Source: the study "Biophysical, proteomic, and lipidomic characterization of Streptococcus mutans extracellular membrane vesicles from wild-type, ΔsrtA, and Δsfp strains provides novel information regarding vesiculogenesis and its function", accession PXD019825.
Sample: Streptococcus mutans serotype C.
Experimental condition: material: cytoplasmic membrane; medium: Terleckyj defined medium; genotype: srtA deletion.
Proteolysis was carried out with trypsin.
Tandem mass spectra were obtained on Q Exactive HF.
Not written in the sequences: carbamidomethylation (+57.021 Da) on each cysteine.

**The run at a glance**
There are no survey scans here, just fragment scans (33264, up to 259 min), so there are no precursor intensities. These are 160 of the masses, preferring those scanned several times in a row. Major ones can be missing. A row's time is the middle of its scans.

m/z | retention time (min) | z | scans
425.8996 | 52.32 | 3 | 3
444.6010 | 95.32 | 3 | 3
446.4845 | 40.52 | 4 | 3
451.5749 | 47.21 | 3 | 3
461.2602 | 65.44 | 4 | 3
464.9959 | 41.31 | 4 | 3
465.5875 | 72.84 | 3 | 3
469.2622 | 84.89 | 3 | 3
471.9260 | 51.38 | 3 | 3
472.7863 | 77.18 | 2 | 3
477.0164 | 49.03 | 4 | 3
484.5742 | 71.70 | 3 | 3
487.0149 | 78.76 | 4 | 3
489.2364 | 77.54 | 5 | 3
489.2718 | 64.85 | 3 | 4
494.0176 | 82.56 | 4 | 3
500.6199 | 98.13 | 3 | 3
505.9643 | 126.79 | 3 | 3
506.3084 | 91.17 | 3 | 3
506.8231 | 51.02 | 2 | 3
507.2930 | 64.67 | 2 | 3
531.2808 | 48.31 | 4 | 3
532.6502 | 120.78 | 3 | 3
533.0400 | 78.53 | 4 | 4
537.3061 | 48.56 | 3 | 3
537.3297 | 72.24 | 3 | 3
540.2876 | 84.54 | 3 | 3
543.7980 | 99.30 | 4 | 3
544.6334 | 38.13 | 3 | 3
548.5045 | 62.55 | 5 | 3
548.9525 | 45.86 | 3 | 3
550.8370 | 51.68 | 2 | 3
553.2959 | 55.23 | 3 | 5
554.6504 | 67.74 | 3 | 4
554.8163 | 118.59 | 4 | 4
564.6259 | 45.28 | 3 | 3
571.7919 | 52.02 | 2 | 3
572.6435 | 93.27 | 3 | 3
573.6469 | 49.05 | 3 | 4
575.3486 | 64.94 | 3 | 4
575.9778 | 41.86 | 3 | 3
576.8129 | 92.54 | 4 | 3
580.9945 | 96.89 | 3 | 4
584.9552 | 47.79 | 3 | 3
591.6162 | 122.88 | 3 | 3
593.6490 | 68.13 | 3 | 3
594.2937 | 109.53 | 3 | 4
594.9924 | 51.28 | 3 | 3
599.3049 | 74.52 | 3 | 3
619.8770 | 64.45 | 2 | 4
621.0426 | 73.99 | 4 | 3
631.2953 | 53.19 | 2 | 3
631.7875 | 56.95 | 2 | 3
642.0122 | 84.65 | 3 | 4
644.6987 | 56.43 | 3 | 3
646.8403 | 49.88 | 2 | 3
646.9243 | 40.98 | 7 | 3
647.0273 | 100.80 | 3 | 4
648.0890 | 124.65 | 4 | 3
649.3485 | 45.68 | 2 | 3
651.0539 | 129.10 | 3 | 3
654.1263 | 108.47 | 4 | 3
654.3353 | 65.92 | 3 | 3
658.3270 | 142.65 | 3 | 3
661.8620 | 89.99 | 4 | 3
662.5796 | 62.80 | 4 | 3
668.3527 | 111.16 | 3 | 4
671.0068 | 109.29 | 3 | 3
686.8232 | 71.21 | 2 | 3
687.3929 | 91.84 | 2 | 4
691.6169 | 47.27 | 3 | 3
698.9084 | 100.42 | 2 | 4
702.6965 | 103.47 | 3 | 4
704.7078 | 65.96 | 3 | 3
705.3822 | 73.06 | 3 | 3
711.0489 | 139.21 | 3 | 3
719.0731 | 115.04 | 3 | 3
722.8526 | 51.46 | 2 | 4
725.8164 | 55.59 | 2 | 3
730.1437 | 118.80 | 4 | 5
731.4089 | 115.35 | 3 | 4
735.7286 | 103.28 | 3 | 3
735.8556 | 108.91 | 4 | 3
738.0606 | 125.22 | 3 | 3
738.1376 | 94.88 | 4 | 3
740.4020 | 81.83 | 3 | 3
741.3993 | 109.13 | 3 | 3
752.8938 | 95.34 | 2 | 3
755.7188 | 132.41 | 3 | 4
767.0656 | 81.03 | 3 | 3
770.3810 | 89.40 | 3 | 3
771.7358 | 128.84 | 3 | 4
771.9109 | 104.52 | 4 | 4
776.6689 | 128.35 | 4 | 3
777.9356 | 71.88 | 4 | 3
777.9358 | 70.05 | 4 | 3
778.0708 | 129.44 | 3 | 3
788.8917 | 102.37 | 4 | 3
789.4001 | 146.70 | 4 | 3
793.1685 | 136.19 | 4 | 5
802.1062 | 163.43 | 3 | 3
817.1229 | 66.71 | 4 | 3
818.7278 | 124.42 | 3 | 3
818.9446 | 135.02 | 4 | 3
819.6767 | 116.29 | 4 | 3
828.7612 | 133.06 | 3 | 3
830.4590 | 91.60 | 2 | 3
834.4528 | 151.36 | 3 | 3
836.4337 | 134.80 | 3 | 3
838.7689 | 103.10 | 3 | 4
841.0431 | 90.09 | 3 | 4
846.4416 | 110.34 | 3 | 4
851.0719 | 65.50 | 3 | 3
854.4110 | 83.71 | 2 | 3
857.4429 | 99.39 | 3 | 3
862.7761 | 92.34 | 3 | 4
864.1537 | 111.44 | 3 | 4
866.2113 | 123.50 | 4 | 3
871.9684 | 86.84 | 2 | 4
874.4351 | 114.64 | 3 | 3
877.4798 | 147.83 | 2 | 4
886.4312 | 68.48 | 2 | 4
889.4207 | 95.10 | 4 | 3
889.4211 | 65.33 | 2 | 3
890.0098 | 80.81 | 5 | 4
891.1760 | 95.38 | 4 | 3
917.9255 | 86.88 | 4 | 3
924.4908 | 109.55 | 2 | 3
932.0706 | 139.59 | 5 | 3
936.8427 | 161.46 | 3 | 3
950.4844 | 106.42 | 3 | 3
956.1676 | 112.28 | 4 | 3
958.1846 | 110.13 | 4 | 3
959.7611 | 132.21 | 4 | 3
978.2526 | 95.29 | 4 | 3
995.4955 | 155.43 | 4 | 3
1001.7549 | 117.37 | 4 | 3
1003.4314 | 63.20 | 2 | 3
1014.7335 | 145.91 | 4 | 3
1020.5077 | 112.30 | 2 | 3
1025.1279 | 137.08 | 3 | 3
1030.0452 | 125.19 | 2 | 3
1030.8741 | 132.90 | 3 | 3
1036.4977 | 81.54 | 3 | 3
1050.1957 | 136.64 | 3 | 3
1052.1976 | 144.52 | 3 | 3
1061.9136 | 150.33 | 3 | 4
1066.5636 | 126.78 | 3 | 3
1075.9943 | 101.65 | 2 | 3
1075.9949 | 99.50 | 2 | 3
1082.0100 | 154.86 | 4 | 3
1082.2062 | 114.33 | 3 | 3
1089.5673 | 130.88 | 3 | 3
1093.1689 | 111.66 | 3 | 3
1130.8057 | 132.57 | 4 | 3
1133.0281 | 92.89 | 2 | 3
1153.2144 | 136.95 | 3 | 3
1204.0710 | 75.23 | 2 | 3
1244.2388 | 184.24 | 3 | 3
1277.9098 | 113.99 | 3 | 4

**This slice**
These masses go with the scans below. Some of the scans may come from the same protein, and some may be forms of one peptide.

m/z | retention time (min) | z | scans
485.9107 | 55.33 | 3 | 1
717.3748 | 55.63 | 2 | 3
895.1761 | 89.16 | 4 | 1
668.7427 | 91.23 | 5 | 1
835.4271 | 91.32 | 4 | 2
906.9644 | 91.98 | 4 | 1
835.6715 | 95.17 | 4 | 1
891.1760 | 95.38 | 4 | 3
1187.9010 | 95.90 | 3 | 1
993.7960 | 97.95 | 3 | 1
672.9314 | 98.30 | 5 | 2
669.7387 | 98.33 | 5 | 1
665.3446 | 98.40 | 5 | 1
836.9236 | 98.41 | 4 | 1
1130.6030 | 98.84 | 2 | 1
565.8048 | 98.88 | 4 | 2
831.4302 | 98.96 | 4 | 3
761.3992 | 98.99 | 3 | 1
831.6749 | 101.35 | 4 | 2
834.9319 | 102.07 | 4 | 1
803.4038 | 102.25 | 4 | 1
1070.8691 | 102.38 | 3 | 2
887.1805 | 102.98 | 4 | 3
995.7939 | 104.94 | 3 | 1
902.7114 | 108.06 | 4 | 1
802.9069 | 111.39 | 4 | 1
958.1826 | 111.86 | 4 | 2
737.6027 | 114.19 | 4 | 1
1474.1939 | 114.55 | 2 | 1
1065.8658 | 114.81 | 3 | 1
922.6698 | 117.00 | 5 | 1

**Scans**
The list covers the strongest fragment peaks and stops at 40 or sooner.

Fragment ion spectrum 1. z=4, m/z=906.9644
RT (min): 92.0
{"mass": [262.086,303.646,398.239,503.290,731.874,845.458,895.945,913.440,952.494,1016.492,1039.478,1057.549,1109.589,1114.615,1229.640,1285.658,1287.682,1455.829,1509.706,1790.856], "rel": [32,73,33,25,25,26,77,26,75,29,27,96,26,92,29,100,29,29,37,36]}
Peaks accounted for: 1285.66 (y11), 1790.86 (y16), 895.95 (y16++), 952.49 (y17++ +L), 1057.55 (y19++ +PL), 1509.71 (b13)
Top hit: GDKKTPEVDQFYTPLLSSTMVSDELERPNVVK at M+2
Estimated confidence: toss-up, 60%
Other candidates: nothing close

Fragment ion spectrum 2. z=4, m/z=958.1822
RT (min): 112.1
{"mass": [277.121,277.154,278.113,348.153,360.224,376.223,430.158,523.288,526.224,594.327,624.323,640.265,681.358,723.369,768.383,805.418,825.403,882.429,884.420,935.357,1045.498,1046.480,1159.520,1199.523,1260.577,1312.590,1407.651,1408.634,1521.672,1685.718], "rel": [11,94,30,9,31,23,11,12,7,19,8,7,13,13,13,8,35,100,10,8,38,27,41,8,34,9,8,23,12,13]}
Peaks accounted for: 360.22 (y3 +NVK), 594.33 (y5 +AY), 681.36 (y6 +S), 768.38 (y7 +S), 825.40 (y8 +G), 882.43 (y9 +G), 1045.50 (y10 +Y), 1159.52 (y11 +N), 1260.58 (y12 +T), 1407.65 (y13 +F), 1521.67 (y14 +N), 277.15 (b2 +YL), 376.22 (b3 +V), 523.29 (b4 +F), 723.37 (b6 +EA), 1312.59 (b12), 278.11 (internal-NY), 348.15 (internal-FEA), 430.16 (internal-QGED)
Top hit: YLVFEASTGTENYQGEDQIYNFTNYGGSSAYNVK
Estimated confidence: very likely, 90%
Other candidates: nothing close

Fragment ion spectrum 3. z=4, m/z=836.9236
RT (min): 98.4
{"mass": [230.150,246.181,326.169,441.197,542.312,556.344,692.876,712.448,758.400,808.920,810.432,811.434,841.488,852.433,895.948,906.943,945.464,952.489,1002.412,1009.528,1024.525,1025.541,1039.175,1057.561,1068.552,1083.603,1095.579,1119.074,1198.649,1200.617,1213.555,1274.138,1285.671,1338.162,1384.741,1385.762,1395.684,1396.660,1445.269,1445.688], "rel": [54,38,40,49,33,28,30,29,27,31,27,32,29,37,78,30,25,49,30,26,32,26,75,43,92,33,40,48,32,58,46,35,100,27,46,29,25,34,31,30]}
Peaks accounted for: no ion series assigned
Top hit: no peptide assigned

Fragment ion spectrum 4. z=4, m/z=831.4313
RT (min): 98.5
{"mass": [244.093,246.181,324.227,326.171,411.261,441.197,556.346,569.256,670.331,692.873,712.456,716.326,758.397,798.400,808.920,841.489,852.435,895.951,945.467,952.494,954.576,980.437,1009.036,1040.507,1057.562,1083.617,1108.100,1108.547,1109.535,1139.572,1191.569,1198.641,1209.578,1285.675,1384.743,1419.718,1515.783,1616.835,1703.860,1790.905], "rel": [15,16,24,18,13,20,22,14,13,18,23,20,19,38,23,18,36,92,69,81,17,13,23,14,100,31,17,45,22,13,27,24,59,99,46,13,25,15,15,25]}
Peaks accounted for: 246.18 (y2 +VK), 556.35 (y5 +PNV), 841.49 (y7 +ER), 954.58 (y8 +L), 1083.62 (y9 +E), 1198.64 (y10 +D), 1285.68 (y11 +S), 1384.74 (y12 +V), 692.87 (y12++), 1515.78 (y13 +M), 758.40 (y13++), 1616.84 (y14 +T), 808.92 (y14++), 1703.86 (y15 +S), 852.44 (y15++), 1790.91 (y16 +S), 895.95 (y16++), 952.49 (y17++ +L), 1009.04 (y18++ +L), 1057.56 (y19++ +P), 798.40 (b7), 945.47 (b8 +F), 1209.58 (b10 +YT), 1419.72 (b12 +PL), 1191.57 (b10-H2O), 244.09 (internal-DQ), 324.23 (internal-PLL), 326.17 (internal-PEV), 411.26 (internal-PLLS), 441.20 (internal-PEVD), 569.26 (internal-PEVDQ), 716.33 (internal-PEVDQF)
Top hit: KTPEVDQFYTPLLSSTMVSDELERPNVVK
Estimated confidence: near certain, 99%
Other candidates: nothing close

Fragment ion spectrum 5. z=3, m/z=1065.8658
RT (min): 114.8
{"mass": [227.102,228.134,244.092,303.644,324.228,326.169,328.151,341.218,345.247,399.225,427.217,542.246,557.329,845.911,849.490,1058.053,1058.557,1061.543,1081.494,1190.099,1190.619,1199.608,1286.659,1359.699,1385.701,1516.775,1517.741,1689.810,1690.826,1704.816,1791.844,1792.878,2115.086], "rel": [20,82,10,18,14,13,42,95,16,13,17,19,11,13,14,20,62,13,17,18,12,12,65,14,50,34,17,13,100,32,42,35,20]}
Peaks accounted for: 345.25 (y3 +VVK), 557.33 (y5 +PN(deam)), 1199.61 (y10), 1286.66 (y11 +S), 1385.70 (y12 +V), 1516.78 (y13 +M), 1704.82 (y15 +ST), 1791.84 (y16 +S), 2115.09 (y19 +PLL), 1058.05 (y19++), 1190.10 (y21++ +YT), 328.15 (b3 +TPE), 427.22 (b4 +V), 542.25 (b5 +D), 1081.49 (b9), 1792.88 (b16-H2O), 399.23 (a4), 227.10 (internal-PE), 244.09 (internal-DQ), 324.23 (internal-PLL), 326.17 (internal-PEV)
Top hit: TPEVDQFYTPLLSSTMVSDELERPN(deam)VVK
Estimated confidence: very likely, 90%
Other candidates: nothing close

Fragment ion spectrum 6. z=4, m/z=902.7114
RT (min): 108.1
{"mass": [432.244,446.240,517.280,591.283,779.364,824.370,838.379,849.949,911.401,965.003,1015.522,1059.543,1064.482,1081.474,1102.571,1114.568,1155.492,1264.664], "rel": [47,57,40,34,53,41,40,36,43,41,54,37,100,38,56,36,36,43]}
Peaks accounted for: 432.24 (y4), 849.95 (y15++), 965.00 (y17++ +MV), 1015.52 (y18++ +T), 1102.57 (y20++ +SS), 1081.47 (b9), 1059.54 (b28+++)
Top hit: TPEVDQFYTPLLSSTMVSDELERPNVVKLGDK
Estimated confidence: toss-up, 60%
Other candidates: nothing close

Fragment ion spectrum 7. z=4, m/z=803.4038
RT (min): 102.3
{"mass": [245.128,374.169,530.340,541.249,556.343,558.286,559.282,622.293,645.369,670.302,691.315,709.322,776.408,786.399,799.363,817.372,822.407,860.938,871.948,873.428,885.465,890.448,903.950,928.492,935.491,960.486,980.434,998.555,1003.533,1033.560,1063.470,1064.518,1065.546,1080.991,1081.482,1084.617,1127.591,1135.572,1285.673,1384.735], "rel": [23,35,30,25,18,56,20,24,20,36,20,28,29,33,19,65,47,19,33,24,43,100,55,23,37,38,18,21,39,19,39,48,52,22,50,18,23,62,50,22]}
Relative to scan 4, the neutral mass is about 112.11 Da lighter. The peaks in common include scan 4's y5, y11 and y12.
Peaks accounted for: 556.34 (y5), 1285.67 (y11), 1384.74 (y12 +V), 903.95 (y16++), 960.49 (y17++ +L), 1065.55 (y19++ +PL), 890.45 (y23+++), 670.30 (b6), 817.37 (b7 +F), 980.43 (b8 +Y), 1081.48 (b9 +T), 871.95 (y16-CH4SO++), 928.49 (y17-CH4SO++), 1033.56 (y19-CH4SO++), 799.36 (b7-H2O), 1063.47 (b9-H2O)
Top hit: TPEVDQFYTPLLSSTM(ox)VSDELERPNVVK
Estimated confidence: very likely, 90%
Other candidates: nothing close

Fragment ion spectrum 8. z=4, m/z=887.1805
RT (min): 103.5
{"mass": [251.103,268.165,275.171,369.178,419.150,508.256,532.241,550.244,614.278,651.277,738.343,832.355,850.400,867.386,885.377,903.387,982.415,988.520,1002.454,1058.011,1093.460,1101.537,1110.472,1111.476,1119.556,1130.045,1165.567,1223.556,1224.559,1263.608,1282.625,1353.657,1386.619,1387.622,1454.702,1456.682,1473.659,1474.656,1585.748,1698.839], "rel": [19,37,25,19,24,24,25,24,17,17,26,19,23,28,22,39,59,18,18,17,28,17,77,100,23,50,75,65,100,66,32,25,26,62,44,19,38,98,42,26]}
Peaks accounted for: 275.17 (y3 +AGK), 988.52 (y9), 1119.56 (y10 +M), 1282.63 (y11 +Y), 1353.66 (y12 +A), 1454.70 (y13 +T), 1585.75 (y14 +M), 1698.84 (y15 +L), 1058.01 (y19++), 1101.54 (y20++ +S), 1130.05 (y21++ +G), 1165.57 (y22++ +A), 1263.61 (y24++ +PV), 832.36 (b7-H2O), 903.39 (b8-H2O), 1002.45 (b9-H2O), 1456.68 (b27-NH3++), 268.17 (internal-AVP)
Top hit: TATYSYYAVPVAGSSDTLLMTAYMTNRNEVAGK
Estimated confidence: very likely, 90%
Other candidates: nothing close

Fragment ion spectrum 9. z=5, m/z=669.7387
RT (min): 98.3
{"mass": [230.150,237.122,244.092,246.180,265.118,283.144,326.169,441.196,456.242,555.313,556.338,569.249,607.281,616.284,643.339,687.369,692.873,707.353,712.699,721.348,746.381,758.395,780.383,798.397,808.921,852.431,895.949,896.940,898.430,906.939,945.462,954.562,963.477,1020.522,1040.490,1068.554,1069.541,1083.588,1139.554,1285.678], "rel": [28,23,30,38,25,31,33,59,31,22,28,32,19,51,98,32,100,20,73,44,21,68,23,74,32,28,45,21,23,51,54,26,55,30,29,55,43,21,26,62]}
Peaks accounted for: no ion series assigned
Top hit: no reliable match

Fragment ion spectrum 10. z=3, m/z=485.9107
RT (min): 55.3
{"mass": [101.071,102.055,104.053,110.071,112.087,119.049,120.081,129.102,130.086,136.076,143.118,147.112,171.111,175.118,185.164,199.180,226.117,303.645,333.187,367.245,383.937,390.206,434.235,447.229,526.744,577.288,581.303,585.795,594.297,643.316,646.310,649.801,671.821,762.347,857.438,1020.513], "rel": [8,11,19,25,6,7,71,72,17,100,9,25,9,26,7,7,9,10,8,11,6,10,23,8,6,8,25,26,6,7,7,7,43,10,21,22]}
Peaks accounted for: 175.12 (y1 +R), 333.19 (y3 +AS), 434.24 (y4 +T), 581.30 (y5 +F), 857.44 (y7 +YL), 1020.51 (y8 +Y), 643.32 (y10++ +D(na)K), 671.82 (y11++ +G), 171.11 (b2 +LG), 762.35 (b6), 143.12 (a2), 112.09 (immonium R-NH3), 120.08 (immonium F), 136.08 (immonium Y)
Top hit: LGDKYYLFTASR with a sodium ion in place of a proton (+21.982 Da) (unlocalised)
Estimated confidence: very likely, 90%
Other candidates: nothing close

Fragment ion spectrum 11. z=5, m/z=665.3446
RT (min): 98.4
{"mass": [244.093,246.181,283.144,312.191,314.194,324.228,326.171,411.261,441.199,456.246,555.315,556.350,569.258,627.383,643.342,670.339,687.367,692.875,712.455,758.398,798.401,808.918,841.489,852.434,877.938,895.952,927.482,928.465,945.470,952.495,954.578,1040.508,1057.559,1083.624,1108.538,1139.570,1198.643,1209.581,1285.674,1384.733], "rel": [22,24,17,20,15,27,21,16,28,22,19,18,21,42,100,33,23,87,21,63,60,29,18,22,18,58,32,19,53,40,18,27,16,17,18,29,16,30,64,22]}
Same neutral mass as scan 4, at another charge and at about the same time. The peaks in common include scan 4's y12, y12++, y13++, y14++, y15++, y16++, y17++ and y19++.
Peaks accounted for: 246.18 (y2 +VK), 556.35 (y5 +PNV), 712.46 (y6 +R), 841.49 (y7 +E), 954.58 (y8 +L), 1083.62 (y9 +E), 1198.64 (y10 +D), 1285.67 (y11 +S), 643.34 (y11++), 1384.73 (y12 +V), 692.88 (y12++), 758.40 (y13++ +M), 808.92 (y14++ +T), 852.43 (y15++ +S), 895.95 (y16++ +S), 952.50 (y17++ +L), 1057.56 (y19++ +PL), 456.25 (b4), 555.32 (b5 +V), 670.34 (b6 +D), 798.40 (b7 +Q), 945.47 (b8 +F), 1108.54 (b9 +Y), 1209.58 (b10 +T), 244.09 (internal-DQ), 312.19 (internal-TPL), 324.23 (internal-PLL), 326.17 (internal-PEV), 411.26 (internal-PLLS), 441.20 (internal-PEVD), 569.26 (internal-PEVDQ)
Top hit: KTPEVDQFYTPLLSSTMVSDELERPNVVK
Estimated confidence: near certain, 99%
Other candidates: nothing close

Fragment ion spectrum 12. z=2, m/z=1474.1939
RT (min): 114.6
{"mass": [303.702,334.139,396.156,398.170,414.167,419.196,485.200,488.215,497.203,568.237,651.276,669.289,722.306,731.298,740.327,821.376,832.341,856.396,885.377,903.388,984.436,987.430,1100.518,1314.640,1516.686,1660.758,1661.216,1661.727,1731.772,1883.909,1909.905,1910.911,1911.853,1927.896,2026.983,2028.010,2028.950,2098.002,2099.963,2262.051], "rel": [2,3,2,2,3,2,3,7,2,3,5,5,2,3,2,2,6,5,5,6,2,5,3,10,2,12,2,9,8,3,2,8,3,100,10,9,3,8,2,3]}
Relative to scan 8, this peptide measures about 598.32 Da lighter. Moved by the same mass: scan 8's y13 to 856.40 (y7 here), y14 to 987.43 (y8 here), y15 to 1100.52 (y9 here).
Peaks accounted for: 856.40 (y7), 987.43 (y8 +M), 1100.52 (y9 +L), 1314.64 (y11 +TL), 1516.69 (y13 +SD), 1660.76 (y15 +GS), 1731.77 (y16 +A), 1927.90 (y18 +PV), 2026.98 (y19 +V), 2098.00 (y20 +A), 1909.91 (y18-H2O), 1910.91 (y18-NH3), 419.20 (b4-H2O), 669.29 (b6-H2O), 832.34 (b7-H2O), 903.39 (b8-H2O), 396.16 (internal-YMT), 398.17 (internal-YYA), 485.20 (internal-SYYA)
Top hit: TATYSYYAVPVAGSSDTLLMTAYMTNR
Estimated confidence: very likely, 90%
Other candidates: nothing close

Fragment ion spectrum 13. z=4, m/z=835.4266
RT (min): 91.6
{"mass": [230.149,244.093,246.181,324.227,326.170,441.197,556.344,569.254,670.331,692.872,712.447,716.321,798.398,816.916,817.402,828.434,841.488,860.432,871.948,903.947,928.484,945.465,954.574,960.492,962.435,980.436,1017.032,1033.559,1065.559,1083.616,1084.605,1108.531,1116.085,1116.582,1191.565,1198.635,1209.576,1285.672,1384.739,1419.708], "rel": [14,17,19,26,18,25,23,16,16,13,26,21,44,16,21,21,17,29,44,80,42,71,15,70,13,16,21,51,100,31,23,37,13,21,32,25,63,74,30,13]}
Against scan 4, this peptide measures about 15.98 Da heavier. Shared peaks include scan 4's y5, y7, y8, y9, y10, y11, y12 and y12++. Shifted by that mass, divided by the ion's charge: that scan's y14++ to 816.92, y15++ to 860.43, y16++ to 903.95, y17++ to 960.49, y18++ to 1017.03.
Peaks accounted for: 246.18 (y2 +VK), 556.34 (y5 +PNV), 712.45 (y6 +R), 841.49 (y7 +E), 954.57 (y8 +L), 1083.62 (y9 +E), 1198.64 (y10 +D), 1285.67 (y11 +S), 1384.74 (y12 +V), 692.87 (y12++), 816.92 (y14++ +TM(ox)), 860.43 (y15++ +S), 903.95 (y16++ +S), 960.49 (y17++ +L), 1017.03 (y18++ +L), 1065.56 (y19++ +P), 1116.09 (y20++ +T), 230.15 (b2 +KT), 798.40 (b7), 945.47 (b8 +F), 1108.53 (b9 +Y), 1209.58 (b10 +T), 1419.71 (b12 +PL), 828.43 (y15-CH4SO++), 871.95 (y16-CH4SO++), 928.48 (y17-CH4SO++), 1033.56 (y19-CH4SO++), 1191.57 (b10-H2O), 244.09 (internal-DQ), 324.23 (internal-PLL), 326.17 (internal-PEV), 441.20 (internal-PEVD), 569.25 (internal-PEVDQ), 716.32 (internal-PEVDQF), 1116.58 (y20++ isotope)
Top hit: KTPEVDQFYTPLLSSTM(ox)VSDELERPNVVK
Estimated confidence: near certain, 99%
Other candidates: nothing close

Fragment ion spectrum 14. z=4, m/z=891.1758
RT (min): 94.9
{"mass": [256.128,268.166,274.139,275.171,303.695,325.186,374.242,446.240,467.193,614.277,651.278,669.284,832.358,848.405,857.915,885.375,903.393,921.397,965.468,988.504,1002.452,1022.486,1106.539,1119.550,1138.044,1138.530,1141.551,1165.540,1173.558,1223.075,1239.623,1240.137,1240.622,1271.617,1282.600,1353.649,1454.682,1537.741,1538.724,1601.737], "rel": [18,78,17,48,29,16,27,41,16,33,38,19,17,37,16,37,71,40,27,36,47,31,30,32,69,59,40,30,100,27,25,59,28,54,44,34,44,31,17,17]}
Compared with scan 8, the neutral mass is about 15.98 Da heavier. The peaks in common include that scan's y3, y9, y10, y11, y12 and y13. Moved by the same mass, divided by the ion's charge: scan 8's y14 to 1601.74, y21++ to 1138.04, y22++ to 1173.56, y24++ to 1271.62.
Peaks accounted for: 275.17 (y3 +AGK), 374.24 (y4 +V), 988.50 (y9), 1119.55 (y10 +M), 1282.60 (y11 +Y), 1353.65 (y12 +A), 1454.68 (y13 +T), 1601.74 (y14 +M(ox)), 857.92 (y15++ +L), 1022.49 (y18++ +DTL), 1138.04 (y21++ +GSS), 1173.56 (y22++ +A), 1223.08 (y23++ +V), 1271.62 (y24++ +P), 274.14 (b3 +TAT), 921.40 (b8), 1537.74 (y14-CH4SO), 1141.55 (y22-CH4SO++), 256.13 (b3-H2O), 669.28 (b6-H2O), 832.36 (b7-H2O), 903.39 (b8-H2O), 1002.45 (b9-H2O), 268.17 (internal-AVP), 325.19 (internal-PVAG), 467.19 (internal-TAYM)
Top hit: TATYSYYAVPVAGSSDTLLM(ox)TAYMTNRNEVAGK
Estimated confidence: near certain, 99%
Other candidates: nothing close

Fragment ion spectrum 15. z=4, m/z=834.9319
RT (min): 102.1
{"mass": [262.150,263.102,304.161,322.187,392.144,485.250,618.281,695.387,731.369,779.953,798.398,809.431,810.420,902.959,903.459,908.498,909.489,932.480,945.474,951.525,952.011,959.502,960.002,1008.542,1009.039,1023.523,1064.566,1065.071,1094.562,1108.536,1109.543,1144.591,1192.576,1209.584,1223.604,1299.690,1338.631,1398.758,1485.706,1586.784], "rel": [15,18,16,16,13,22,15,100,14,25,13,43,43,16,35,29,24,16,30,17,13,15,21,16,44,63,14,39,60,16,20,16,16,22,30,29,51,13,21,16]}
Peaks accounted for: 1299.69 (y11), 1398.76 (y12 +V), 902.96 (y16++), 959.50 (y17++ +L), 1064.57 (y19++ +PL), 798.40 (b7), 945.47 (b8 +F), 1108.54 (b9 +Y), 1209.58 (b10 +T), 810.42 (b14++), 1586.78 (b28-H2O++), 960.00 (y17++ isotope), 1109.54 (b9 isotope)
Top hit: KTPEVDQFYTPLLSSTMVSDELE(me)RPNVVK
Estimated confidence: long shot, 15%
Other candidates: KTPEVDQFYTPLLSSTMVSDE(me)LERPNVVK [long shot, 15%]; KTPEVDQFYTPLLSSTMVSD(me)ELERPNVVK [long shot, 5%]

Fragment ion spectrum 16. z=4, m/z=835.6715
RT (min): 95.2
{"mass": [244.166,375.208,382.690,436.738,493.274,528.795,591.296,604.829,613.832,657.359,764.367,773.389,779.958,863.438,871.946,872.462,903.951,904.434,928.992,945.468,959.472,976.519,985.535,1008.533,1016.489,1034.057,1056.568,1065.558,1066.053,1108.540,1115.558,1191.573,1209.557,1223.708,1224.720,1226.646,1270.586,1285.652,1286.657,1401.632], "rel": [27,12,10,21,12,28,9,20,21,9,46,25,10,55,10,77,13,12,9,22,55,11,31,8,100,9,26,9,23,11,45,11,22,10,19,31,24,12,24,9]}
Peaks accounted for: 1286.66 (y11), 904.43 (y16++), 1066.05 (y19++ +PLL), 945.47 (b8), 1108.54 (b9 +Y), 1209.56 (b10 +T), 1008.53 (y18-H2O++), 1034.06 (y19-CH4SO++), 1191.57 (b10-H2O)
Top hit: KTPEVDQFYTPLLSSTM(ox)VSDELERPN(deam)VVK
Estimated confidence: toss-up, 45%
Other candidates: nothing close

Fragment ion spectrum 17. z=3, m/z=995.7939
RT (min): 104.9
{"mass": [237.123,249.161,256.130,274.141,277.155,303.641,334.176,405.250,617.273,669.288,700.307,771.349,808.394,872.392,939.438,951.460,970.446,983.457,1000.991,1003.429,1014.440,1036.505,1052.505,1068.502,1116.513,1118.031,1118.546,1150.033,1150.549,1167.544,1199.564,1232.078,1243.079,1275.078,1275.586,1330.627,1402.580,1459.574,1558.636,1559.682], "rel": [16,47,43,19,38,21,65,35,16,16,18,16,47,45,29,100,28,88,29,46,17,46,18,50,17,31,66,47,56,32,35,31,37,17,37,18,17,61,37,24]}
Peaks accounted for: 700.31 (y5), 771.35 (y6 +A), 872.39 (y7 +T), 1003.43 (y8 +M), 1116.51 (y9 +L), 1330.63 (y11 +TL), 983.46 (y18++), 1068.50 (y20++ +AV), 1150.03 (y21++ +Y), 1275.08 (y23++ +SY), 274.14 (b3 +TAT), 808.39 (y7-CH4SO), 939.44 (y8-CH4SO), 1036.51 (y20-CH4SO++), 1118.03 (y21-CH4SO++), 1243.08 (y23-CH4SO++), 256.13 (b3-H2O), 669.29 (b6-H2O), 334.18 (internal-YAV), 1275.59 (y23++ isotope)
Top hit: TATYSYYAVPVAGSSDTLLMTAYM(ox)TNR + a sodium ion in place of a proton (+21.982 Da) (site open)
Estimated confidence: toss-up, 40%
Other candidates: nothing close

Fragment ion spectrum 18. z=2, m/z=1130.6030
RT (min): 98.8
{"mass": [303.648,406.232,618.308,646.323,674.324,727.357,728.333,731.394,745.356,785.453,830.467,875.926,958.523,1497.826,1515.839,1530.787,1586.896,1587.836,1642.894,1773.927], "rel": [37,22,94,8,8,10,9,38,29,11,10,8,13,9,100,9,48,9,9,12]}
Peaks accounted for: 406.23 (y4), 618.31 (y6 +PD), 731.39 (y7 +L), 830.47 (y8 +V), 958.52 (y9 +Q), 1515.84 (y14), 1586.90 (y15 +A), 674.32 (b6), 745.36 (b7 +A), 1642.89 (b15), 1497.83 (y14-H2O), 727.36 (b7-H2O), 728.33 (b7-NH3)
Top hit: GKNSTWAPSFLIQVLPDGTTK
Estimated confidence: very likely, 90%
Other candidates: nothing close

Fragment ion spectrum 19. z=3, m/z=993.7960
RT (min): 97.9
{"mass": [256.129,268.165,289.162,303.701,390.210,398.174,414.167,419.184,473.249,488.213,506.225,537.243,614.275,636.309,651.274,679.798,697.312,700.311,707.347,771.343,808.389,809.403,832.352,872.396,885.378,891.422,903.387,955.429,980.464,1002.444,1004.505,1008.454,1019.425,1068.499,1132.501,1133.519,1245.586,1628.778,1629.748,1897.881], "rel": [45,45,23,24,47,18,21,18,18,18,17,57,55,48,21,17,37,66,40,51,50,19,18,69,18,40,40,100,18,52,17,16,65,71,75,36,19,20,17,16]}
Relative to scan 14, the neutral mass is about 582.31 Da lighter. Shifted by that mass, divided by the ion's charge: scan 14's y10 to 537.24 (y4 here), y12 to 771.34 (y6 here), y14 to 1019.43 (y8 here), y24++ to 980.46 (y18++ here).
Peaks accounted for: 289.16 (y2 +NR), 390.21 (y3 +T), 537.24 (y4 +M(ox)), 700.31 (y5 +Y), 771.34 (y6 +A), 872.40 (y7 +T), 1019.43 (y8 +M(ox)), 1132.50 (y9 +L), 1245.59 (y10 +L), 980.46 (y18++), 473.25 (y4-CH4SO), 636.31 (y5-CH4SO), 707.35 (y6-CH4SO), 808.39 (y7-CH4SO), 955.43 (y8-CH4SO), 256.13 (b3-H2O), 419.18 (b4-H2O), 506.23 (b5-H2O), 832.35 (b7-H2O), 903.39 (b8-H2O), 1002.44 (b9-H2O), 268.17 (internal-AVP), 414.17 (internal-YSY)
Top hit: TATYSYYAVPVAGSSDTLLM(ox)TAYM(ox)TNR
Estimated confidence: very likely, 90%
Other candidates: nothing close

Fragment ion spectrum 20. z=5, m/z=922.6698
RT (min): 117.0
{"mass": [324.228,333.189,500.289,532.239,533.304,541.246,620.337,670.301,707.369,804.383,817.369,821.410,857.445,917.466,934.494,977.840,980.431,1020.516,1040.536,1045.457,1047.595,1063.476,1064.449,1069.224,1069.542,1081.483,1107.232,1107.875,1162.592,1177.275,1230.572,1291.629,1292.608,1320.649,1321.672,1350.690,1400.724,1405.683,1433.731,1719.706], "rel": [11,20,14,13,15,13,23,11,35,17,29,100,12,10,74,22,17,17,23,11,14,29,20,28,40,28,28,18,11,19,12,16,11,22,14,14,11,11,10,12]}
Compared with scan 7, the neutral mass is about 1398.73 Da heavier. Recurring here: that scan's b6, b7, b8 and b9.
Peaks accounted for: 333.19 (y3 +ASR), 857.45 (y7), 1020.52 (y8 +Y), 1320.65 (y11 +GDK), 1433.73 (y12 +L), 1350.69 (y23++), 1069.22 (y28+++), 670.30 (b6), 817.37 (b7 +F), 980.43 (b8 +Y), 1081.48 (b9 +T), 1291.63 (b11 +PL), 1063.48 (b9-H2O), 1064.45 (b9-NH3), 324.23 (internal-PLL)
Top hit: TPEVDQFYTPLLSSTMVSDELERPNVVKLGDKYYLFTASR
Estimated confidence: very likely, 90%
Other candidates: nothing close
Another precursor seems to contribute: LGFTVSFSNNYMENDLLNSSSIASR, 3+, precursor 922.77. Ions: 533.30 (y5), 620.34 (y6), 707.37 (y7), 821.41 (y8), 934.49 (y9), 1230.57 (b11), 1405.68 (y13)

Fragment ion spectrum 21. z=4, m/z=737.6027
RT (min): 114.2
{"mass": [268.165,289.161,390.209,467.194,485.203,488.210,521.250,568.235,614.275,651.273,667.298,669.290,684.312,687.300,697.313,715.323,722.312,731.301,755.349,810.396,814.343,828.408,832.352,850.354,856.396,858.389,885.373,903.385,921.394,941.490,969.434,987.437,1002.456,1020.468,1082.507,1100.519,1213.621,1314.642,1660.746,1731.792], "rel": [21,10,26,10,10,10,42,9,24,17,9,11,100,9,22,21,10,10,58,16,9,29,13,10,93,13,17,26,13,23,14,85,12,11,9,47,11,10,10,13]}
The same neutral mass as scan 12, at another charge and at about the same time. Shared peaks include that scan's y7, y8, y9, y11, y15 and y16.
Peaks accounted for: 289.16 (y2 +NR), 390.21 (y3 +T), 521.25 (y4 +M), 684.31 (y5 +Y), 755.35 (y6 +A), 856.40 (y7 +T), 987.44 (y8 +M), 1100.52 (y9 +L), 1213.62 (y10 +L), 1314.64 (y11 +T), 1660.75 (y15), 1731.79 (y16 +A), 687.30 (b6), 850.35 (b7 +Y), 921.39 (b8 +A), 1020.47 (b9 +V), 969.43 (y8-H2O), 1082.51 (y9-H2O), 669.29 (b6-H2O), 832.35 (b7-H2O), 903.39 (b8-H2O), 1002.46 (b9-H2O), 268.17 (internal-AVP), 467.19 (internal-MTAY), 485.20 (internal-SYYA)
Top hit: TATYSYYAVPVAGSSDTLLMTAYMTNR
Estimated confidence: near certain, 99%
Other candidates: nothing close

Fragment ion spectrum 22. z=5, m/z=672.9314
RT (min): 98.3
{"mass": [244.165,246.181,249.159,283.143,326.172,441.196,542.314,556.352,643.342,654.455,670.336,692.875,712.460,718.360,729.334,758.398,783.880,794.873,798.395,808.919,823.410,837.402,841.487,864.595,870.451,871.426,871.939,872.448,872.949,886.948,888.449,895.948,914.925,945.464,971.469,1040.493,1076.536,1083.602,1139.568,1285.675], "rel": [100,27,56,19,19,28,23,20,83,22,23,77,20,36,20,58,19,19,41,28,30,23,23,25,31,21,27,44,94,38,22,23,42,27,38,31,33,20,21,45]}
Peaks accounted for: no ion series assigned
Top hit: none found

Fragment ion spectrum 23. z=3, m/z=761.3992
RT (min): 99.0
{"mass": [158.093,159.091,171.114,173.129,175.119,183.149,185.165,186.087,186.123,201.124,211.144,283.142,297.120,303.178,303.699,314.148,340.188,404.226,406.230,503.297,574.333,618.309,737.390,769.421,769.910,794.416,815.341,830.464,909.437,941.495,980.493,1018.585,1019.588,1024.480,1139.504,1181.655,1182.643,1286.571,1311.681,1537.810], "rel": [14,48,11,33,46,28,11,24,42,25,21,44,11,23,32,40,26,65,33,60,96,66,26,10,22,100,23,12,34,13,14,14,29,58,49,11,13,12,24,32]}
Peaks accounted for: no ion series assigned
Top hit: none found

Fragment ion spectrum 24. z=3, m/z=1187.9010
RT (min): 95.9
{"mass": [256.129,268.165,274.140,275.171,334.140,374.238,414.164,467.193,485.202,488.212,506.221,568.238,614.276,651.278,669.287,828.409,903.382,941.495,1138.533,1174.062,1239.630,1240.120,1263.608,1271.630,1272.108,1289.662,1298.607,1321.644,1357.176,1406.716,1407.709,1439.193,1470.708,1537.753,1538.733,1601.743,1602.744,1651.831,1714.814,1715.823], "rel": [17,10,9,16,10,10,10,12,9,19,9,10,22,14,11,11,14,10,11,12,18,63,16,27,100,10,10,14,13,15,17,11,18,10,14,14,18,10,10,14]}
The same neutral mass as scan 14, in a different charge state. A modification may sit on another residue here, which would move the fragments between the two sites. Recurring here: scan 14's b3, y3, y4, y14 and y24++.
Peaks accounted for: 275.17 (y3 +AGK), 374.24 (y4 +V), 1298.61 (y11), 1470.71 (y13 +TA), 1601.74 (y14 +M), 1714.81 (y15 +L), 1271.63 (y24++), 274.14 (b3 +TAT), 256.13 (b3-H2O), 506.22 (b5-H2O), 669.29 (b6-H2O), 903.38 (b8-H2O), 268.17 (internal-AVP), 414.16 (internal-YSY), 467.19 (internal-MTAY), 485.20 (internal-SYYA), 1602.74 (y14 isotope), 1715.82 (y15 isotope)
Top hit: TATYSYYAVPVAGSSDTLLMTAYM(ox)TNRNEVAGK
Estimated confidence: very likely, 90%
Other candidates: nothing close

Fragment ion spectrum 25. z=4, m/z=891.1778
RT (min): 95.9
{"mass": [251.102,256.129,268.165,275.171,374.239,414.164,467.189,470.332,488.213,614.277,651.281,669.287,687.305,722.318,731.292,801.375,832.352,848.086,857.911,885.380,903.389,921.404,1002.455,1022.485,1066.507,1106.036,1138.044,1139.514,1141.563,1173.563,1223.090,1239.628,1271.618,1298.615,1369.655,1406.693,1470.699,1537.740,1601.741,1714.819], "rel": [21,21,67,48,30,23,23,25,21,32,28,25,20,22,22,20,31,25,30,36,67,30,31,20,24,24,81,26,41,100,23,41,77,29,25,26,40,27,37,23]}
The same neutral mass as scan 24, at another charge and at about the same time. Recurring here: that scan's y3, y4, y11, y13, y14, y15 and y24++.
Peaks accounted for: 275.17 (y3 +AGK), 374.24 (y4 +V), 1298.62 (y11), 1369.66 (y12 +A), 1470.70 (y13 +T), 1601.74 (y14 +M), 801.38 (y14++), 1714.82 (y15 +L), 857.91 (y15++), 1022.49 (y18++ +DTL), 1138.04 (y21++ +GSS), 1173.56 (y22++ +A), 1223.09 (y23++ +V), 1271.62 (y24++ +P), 848.09 (y24+++), 687.31 (b6), 921.40 (b8 +YA), 1406.69 (y13-CH4SO), 1537.74 (y14-CH4SO), 1106.04 (y21-CH4SO++), 1141.56 (y22-CH4SO++), 256.13 (b3-H2O), 669.29 (b6-H2O), 832.35 (b7-H2O), 903.39 (b8-H2O), 1002.46 (b9-H2O), 251.10 (internal-YS), 268.17 (internal-AVP), 414.16 (internal-YSY)
Top hit: TATYSYYAVPVAGSSDTLLMTAYM(ox)TNRNEVAGK
Estimated confidence: very likely, 90%
Other candidates: nothing close

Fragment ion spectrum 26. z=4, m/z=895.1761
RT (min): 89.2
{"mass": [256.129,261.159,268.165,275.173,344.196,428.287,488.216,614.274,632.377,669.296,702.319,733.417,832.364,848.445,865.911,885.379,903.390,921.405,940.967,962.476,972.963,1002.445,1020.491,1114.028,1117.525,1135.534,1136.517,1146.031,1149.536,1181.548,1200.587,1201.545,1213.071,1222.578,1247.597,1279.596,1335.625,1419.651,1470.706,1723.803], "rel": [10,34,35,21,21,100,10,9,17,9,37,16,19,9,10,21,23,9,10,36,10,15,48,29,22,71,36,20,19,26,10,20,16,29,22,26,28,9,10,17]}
Compared with scan 25, this peptide measures about 15.99 Da heavier. Shared peaks include that scan's b8, y3 and y13. Moved by the same mass, divided by the ion's charge: scan 25's y15++ to 865.91, y21++ to 1146.03, y22++ to 1181.55, y24++ to 1279.60.
Peaks accounted for: 275.17 (y3 +AGK), 1135.53 (y10), 1470.71 (y13 +TAY), 865.91 (y15++ +LM(ox)), 972.96 (y17++ +TL), 1146.03 (y21++), 1181.55 (y22++ +A), 1279.60 (y24++ +PV), 921.41 (b8), 1117.53 (b10 +VP), 1114.03 (y21-CH4SO++), 1222.58 (y23-NH3++), 256.13 (b3-H2O), 669.30 (b6-H2O), 832.36 (b7-H2O), 903.39 (b8-H2O), 1002.45 (b9-H2O), 268.17 (internal-AVP)
Top hit: TATYSYYAVPVAGSSDTLLM(ox)TAYM(ox)TNRNEVAGK
Estimated confidence: very likely, 90%
Other candidates: nothing close

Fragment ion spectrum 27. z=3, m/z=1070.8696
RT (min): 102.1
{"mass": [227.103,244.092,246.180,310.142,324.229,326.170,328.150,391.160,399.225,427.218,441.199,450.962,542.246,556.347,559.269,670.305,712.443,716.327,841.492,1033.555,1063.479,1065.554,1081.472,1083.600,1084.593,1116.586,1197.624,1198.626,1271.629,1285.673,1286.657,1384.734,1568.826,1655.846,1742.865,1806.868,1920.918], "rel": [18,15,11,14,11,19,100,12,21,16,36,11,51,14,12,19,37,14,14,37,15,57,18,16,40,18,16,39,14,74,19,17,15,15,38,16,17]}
Same neutral mass as scan 7, at another charge and at about the same time. Recurring here: scan 7's b6, b9, y5, y11, y12 and y19++.
Peaks accounted for: 246.18 (y2 +VK), 556.35 (y5 +PNV), 712.44 (y6 +R), 841.49 (y7 +E), 1083.60 (y9 +EL), 1198.63 (y10 +D), 1285.67 (y11 +S), 1384.73 (y12 +V), 1806.87 (y16), 1065.55 (y19++ +PLL), 1197.62 (y21++ +YT), 328.15 (b3 +TPE), 427.22 (b4 +V), 542.25 (b5 +D), 670.31 (b6 +Q), 1081.47 (b9 +FYT), 1568.83 (y14-CH4SO), 1655.85 (y15-CH4SO), 1033.56 (y19-CH4SO++), 310.14 (b3-H2O), 1063.48 (b9-H2O), 399.23 (a4), 227.10 (internal-PE), 244.09 (internal-DQ), 324.23 (internal-PLL), 326.17 (internal-PEV), 391.16 (internal-DQF), 441.20 (internal-PEVD), 716.33 (internal-PEVDQF)
Top hit: TPEVDQFYTPLLSSTM(ox)VSDELERPNVVK
Estimated confidence: near certain, 99%
Other candidates: nothing close

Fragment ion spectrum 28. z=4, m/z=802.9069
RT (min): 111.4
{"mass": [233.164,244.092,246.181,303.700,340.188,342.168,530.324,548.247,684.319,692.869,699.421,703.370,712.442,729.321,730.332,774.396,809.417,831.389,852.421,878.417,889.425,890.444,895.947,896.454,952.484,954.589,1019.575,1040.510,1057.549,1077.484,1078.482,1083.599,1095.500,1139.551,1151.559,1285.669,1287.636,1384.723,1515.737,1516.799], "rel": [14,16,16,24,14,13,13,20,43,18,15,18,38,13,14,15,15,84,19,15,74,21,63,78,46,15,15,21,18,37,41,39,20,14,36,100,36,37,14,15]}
Peaks accounted for: 246.18 (y2 +VK), 712.44 (y6), 954.59 (y8 +LE), 1083.60 (y9 +E), 1285.67 (y11 +SD), 1384.72 (y12 +V), 692.87 (y12++), 852.42 (y15++ +STM), 895.95 (y16++ +S), 952.48 (y17++ +L), 1057.55 (y19++ +PL), 342.17 (b3 +TPE(me)), 684.32 (b6 +VDQ), 831.39 (b7 +F), 1095.50 (b9 +YT), 1077.48 (b9-H2O), 1078.48 (b9-NH3), 1287.64 (b11-H2O), 244.09 (internal-DQ), 340.19 (internal-PE(me)V), 730.33 (internal-PE(me)VDQF), 896.45 (y16++ isotope)
Top hit: TPE(me)VDQFYTPLLSSTMVSDELERPNVVK
Estimated confidence: long shot, 35%
Other candidates: nothing close

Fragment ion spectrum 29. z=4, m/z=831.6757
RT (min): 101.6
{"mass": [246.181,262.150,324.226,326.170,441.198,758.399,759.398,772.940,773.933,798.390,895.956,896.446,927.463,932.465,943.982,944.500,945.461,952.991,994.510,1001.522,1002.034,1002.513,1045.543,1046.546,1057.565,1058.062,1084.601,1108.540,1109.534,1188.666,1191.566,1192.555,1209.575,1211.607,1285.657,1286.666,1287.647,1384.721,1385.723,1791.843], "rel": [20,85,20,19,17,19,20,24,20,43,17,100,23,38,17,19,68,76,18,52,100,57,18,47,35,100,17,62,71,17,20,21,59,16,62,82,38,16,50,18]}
Peaks accounted for: 246.18 (y2 +VK), 1084.60 (y9), 1286.67 (y11 +SD), 1385.72 (y12 +V), 896.45 (y16++), 952.99 (y17++ +L), 1058.06 (y19++ +PL), 798.39 (b7), 945.46 (b8 +F), 1108.54 (b9 +Y), 1209.58 (b10 +T), 943.98 (y17-H2O++), 927.46 (b8-H2O), 1191.57 (b10-H2O), 1192.56 (b10-NH3), 758.40 (b13-NH3++), 895.96 (b16-NH3++), 324.23 (internal-PLL), 326.17 (internal-PEV), 441.20 (internal-PEVD)
Top hit: KTPEVDQFYTPLLSSTMVSDELERPN(deam)VVK
Estimated confidence: toss-up, 40%
Other candidates: nothing close

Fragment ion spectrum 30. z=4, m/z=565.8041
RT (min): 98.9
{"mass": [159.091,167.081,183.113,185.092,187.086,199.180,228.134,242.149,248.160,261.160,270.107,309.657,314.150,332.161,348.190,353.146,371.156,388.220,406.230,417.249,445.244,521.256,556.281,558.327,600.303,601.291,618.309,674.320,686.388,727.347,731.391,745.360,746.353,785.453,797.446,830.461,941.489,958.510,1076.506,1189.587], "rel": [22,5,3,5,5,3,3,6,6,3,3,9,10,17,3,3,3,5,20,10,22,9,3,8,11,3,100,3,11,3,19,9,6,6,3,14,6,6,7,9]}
The same neutral mass as scan 18, at another charge and at about the same time. Shared peaks include scan 18's b6, b7, y4, y6, y7, y8 and y9.
Peaks accounted for: 248.16 (y2 +TK), 406.23 (y4 +GT), 521.26 (y5 +D), 618.31 (y6 +P), 309.66 (y6++), 731.39 (y7 +L), 830.46 (y8 +V), 958.51 (y9 +Q), 674.32 (b6), 745.36 (b7 +A), 1076.51 (b10 +PSF), 1189.59 (b11 +L), 388.22 (y4-H2O), 600.30 (y6-H2O), 601.29 (y6-NH3), 941.49 (y9-NH3), 727.35 (b7-H2O), 167.08 (internal-PS-H2O), 185.09 (internal-PS), 228.13 (internal-QV), 242.15 (internal-IQ), 261.16 (internal-FL), 270.11 (internal-PDG), 314.15 (internal-PSF-H2O), 332.16 (internal-PSF), 348.19 (internal-SFL), 371.16 (internal-PDGT), 445.24 (internal-PSFL), 558.33 (internal-PSFLI), 686.39 (internal-PSFLIQ), 159.09 (immonium W)
Top hit: GKNSTWAPSFLIQVLPDGTTK
Estimated confidence: near certain, 99%
Other candidates: nothing close

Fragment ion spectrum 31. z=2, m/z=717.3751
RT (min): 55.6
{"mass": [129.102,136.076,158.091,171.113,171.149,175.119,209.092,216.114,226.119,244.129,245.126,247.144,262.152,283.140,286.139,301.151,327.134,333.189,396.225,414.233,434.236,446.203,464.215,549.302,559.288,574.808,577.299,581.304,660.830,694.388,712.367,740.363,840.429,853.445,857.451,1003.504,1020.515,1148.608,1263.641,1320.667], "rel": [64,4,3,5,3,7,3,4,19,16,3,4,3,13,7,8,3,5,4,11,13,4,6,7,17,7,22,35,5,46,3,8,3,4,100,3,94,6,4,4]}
Relative to scan 10, the neutral mass is about 21.97 Da lighter. The peaks in common include scan 10's b2, y1, y3, y4, y5, y7 and y8. Shifted by that mass, divided by the ion's charge: scan 10's b6 to 740.36, y11++ to 660.83.
Peaks accounted for: 175.12 (y1 +R), 262.15 (y2 +S), 333.19 (y3 +A), 434.24 (y4 +T), 581.30 (y5 +F), 694.39 (y6 +L), 857.45 (y7 +Y), 1020.52 (y8 +Y), 1148.61 (y9 +K), 574.81 (y9++), 1263.64 (y10 +D), 1320.67 (y11 +G), 660.83 (y11++), 171.11 (b2 +LG), 286.14 (b3 +D), 414.23 (b4 +K), 577.30 (b5 +Y), 740.36 (b6 +Y), 853.45 (b7 +L), 158.09 (y1-NH3), 245.13 (y2-NH3), 840.43 (y7-NH3), 396.23 (b4-H2O), 559.29 (b5-H2O), 549.30 (a5), 712.37 (a6), 244.13 (internal-DK), 301.15 (internal-GDK), 327.13 (internal-YY), 464.22 (internal-GDKY), 136.08 (immonium Y)
Top hit: LGDKYYLFTASR
Estimated confidence: near certain, 99%
Other candidates: nothing close

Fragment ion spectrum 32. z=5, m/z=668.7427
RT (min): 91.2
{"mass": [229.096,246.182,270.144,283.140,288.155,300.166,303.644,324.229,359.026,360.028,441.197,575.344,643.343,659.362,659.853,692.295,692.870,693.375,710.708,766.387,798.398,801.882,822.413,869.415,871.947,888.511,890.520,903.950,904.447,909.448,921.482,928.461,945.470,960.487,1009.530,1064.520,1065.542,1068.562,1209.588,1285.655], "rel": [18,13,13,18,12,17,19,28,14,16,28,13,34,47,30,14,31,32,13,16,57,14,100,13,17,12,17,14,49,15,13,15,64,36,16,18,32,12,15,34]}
Peaks accounted for: 246.18 (y2 +VK), 1285.66 (y11), 643.34 (y11++), 692.87 (y12++ +V), 766.39 (y13++ +M(ox)), 903.95 (y16++ +SST), 960.49 (y17++ +L), 1065.54 (y19++ +PL), 710.71 (y19+++), 798.40 (b7), 945.47 (b8 +F), 1209.59 (b10 +YT), 904.45 (b16++), 928.46 (b24+++), 871.95 (y16-CH4SO++), 270.14 (internal-LSS-H2O), 288.16 (internal-LSS), 324.23 (internal-PLL), 441.20 (internal-PEVD), 693.38 (y12++ isotope)
Top hit: KTPEVDQFYTPLLSSTM(ox)VSDELERPNVVK at M+1
Estimated confidence: very likely, 90%
Other candidates: nothing close

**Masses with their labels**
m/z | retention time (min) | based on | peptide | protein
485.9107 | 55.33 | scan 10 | LGDKYYLFTASR with a sodium ion in place of a proton (+21.982 Da); the site is not settled | ftf
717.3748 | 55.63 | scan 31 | LGDKYYLFTASR | ftf
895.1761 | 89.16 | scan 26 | TATYSYYAVPVAGSSDTLLM(ox)TAYM(ox)TNRNEVAGK | ftf
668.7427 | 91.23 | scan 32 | KTPEVDQFYTPLLSSTM(ox)VSDELERPNVVK at M+1 | ftf
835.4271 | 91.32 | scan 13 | KTPEVDQFYTPLLSSTM(ox)VSDELERPNVVK | ftf
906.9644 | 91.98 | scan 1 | GDKKTPEVDQFYTPLLSSTMVSDELERPNVVK at M+2 (uncertain) | ftf, if the peptide is right
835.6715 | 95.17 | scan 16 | KTPEVDQFYTPLLSSTM(ox)VSDELERPN(deam)VVK (only a guess) | ftf, if the peptide is right
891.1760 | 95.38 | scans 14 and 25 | TATYSYYAVPVAGSSDTLLM(ox)TAYMTNRNEVAGK | ftf
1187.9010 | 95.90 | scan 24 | TATYSYYAVPVAGSSDTLLMTAYM(ox)TNRNEVAGK | ftf
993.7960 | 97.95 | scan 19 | TATYSYYAVPVAGSSDTLLM(ox)TAYM(ox)TNR | ftf
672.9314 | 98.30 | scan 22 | unassigned | -
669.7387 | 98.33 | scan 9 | unassigned | -
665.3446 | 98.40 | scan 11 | KTPEVDQFYTPLLSSTMVSDELERPNVVK | ftf
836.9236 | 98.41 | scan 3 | unassigned | -
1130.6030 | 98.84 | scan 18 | GKNSTWAPSFLIQVLPDGTTK | ftf
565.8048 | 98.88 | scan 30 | GKNSTWAPSFLIQVLPDGTTK | ftf
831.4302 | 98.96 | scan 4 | KTPEVDQFYTPLLSSTMVSDELERPNVVK | ftf
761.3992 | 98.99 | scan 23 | unassigned | -
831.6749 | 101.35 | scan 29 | KTPEVDQFYTPLLSSTMVSDELERPN(deam)VVK (only a guess) | ftf, if the peptide is right
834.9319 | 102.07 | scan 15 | KTPEVDQFYTPLLSSTMVSDELE(me)RPNVVK (only a guess) | ftf, if the peptide is right
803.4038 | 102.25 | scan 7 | TPEVDQFYTPLLSSTM(ox)VSDELERPNVVK | ftf
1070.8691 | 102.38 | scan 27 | TPEVDQFYTPLLSSTM(ox)VSDELERPNVVK | ftf
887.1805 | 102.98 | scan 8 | TATYSYYAVPVAGSSDTLLMTAYMTNRNEVAGK | ftf
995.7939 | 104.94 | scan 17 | TATYSYYAVPVAGSSDTLLMTAYM(ox)TNR + a sodium ion in place of a proton (+21.982 Da) (site open) (only a guess) | ftf, if the peptide is right
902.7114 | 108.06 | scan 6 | TPEVDQFYTPLLSSTMVSDELERPNVVKLGDK (uncertain) | ftf, if the peptide is right
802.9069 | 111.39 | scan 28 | TPE(me)VDQFYTPLLSSTMVSDELERPNVVK (only a guess) | ftf, if the peptide is right
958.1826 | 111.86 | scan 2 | YLVFEASTGTENYQGEDQIYNFTNYGGSSAYNVK | ftf
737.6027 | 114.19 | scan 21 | TATYSYYAVPVAGSSDTLLMTAYMTNR | ftf
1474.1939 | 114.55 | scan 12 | TATYSYYAVPVAGSSDTLLMTAYMTNR | ftf
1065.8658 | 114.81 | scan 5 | TPEVDQFYTPLLSSTMVSDELERPN(deam)VVK | ftf
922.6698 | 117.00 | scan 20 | TPEVDQFYTPLLSSTMVSDELERPNVVKLGDKYYLFTASR | ftf

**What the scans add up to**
- Scans 2, 4, 5, 7, 8, 10, 11, 12, 13, 14, 18, 19, 20, 21, 24, 25, 26, 27, 30, 31 and 32: 8 peptides of Levansucrase (ftf, P11701). These scans cover residues 412-445, 477-517 and 572-625 of its 795 residues. Scans 1, 6, 15, 16, 17, 28 and 29 may belong here too.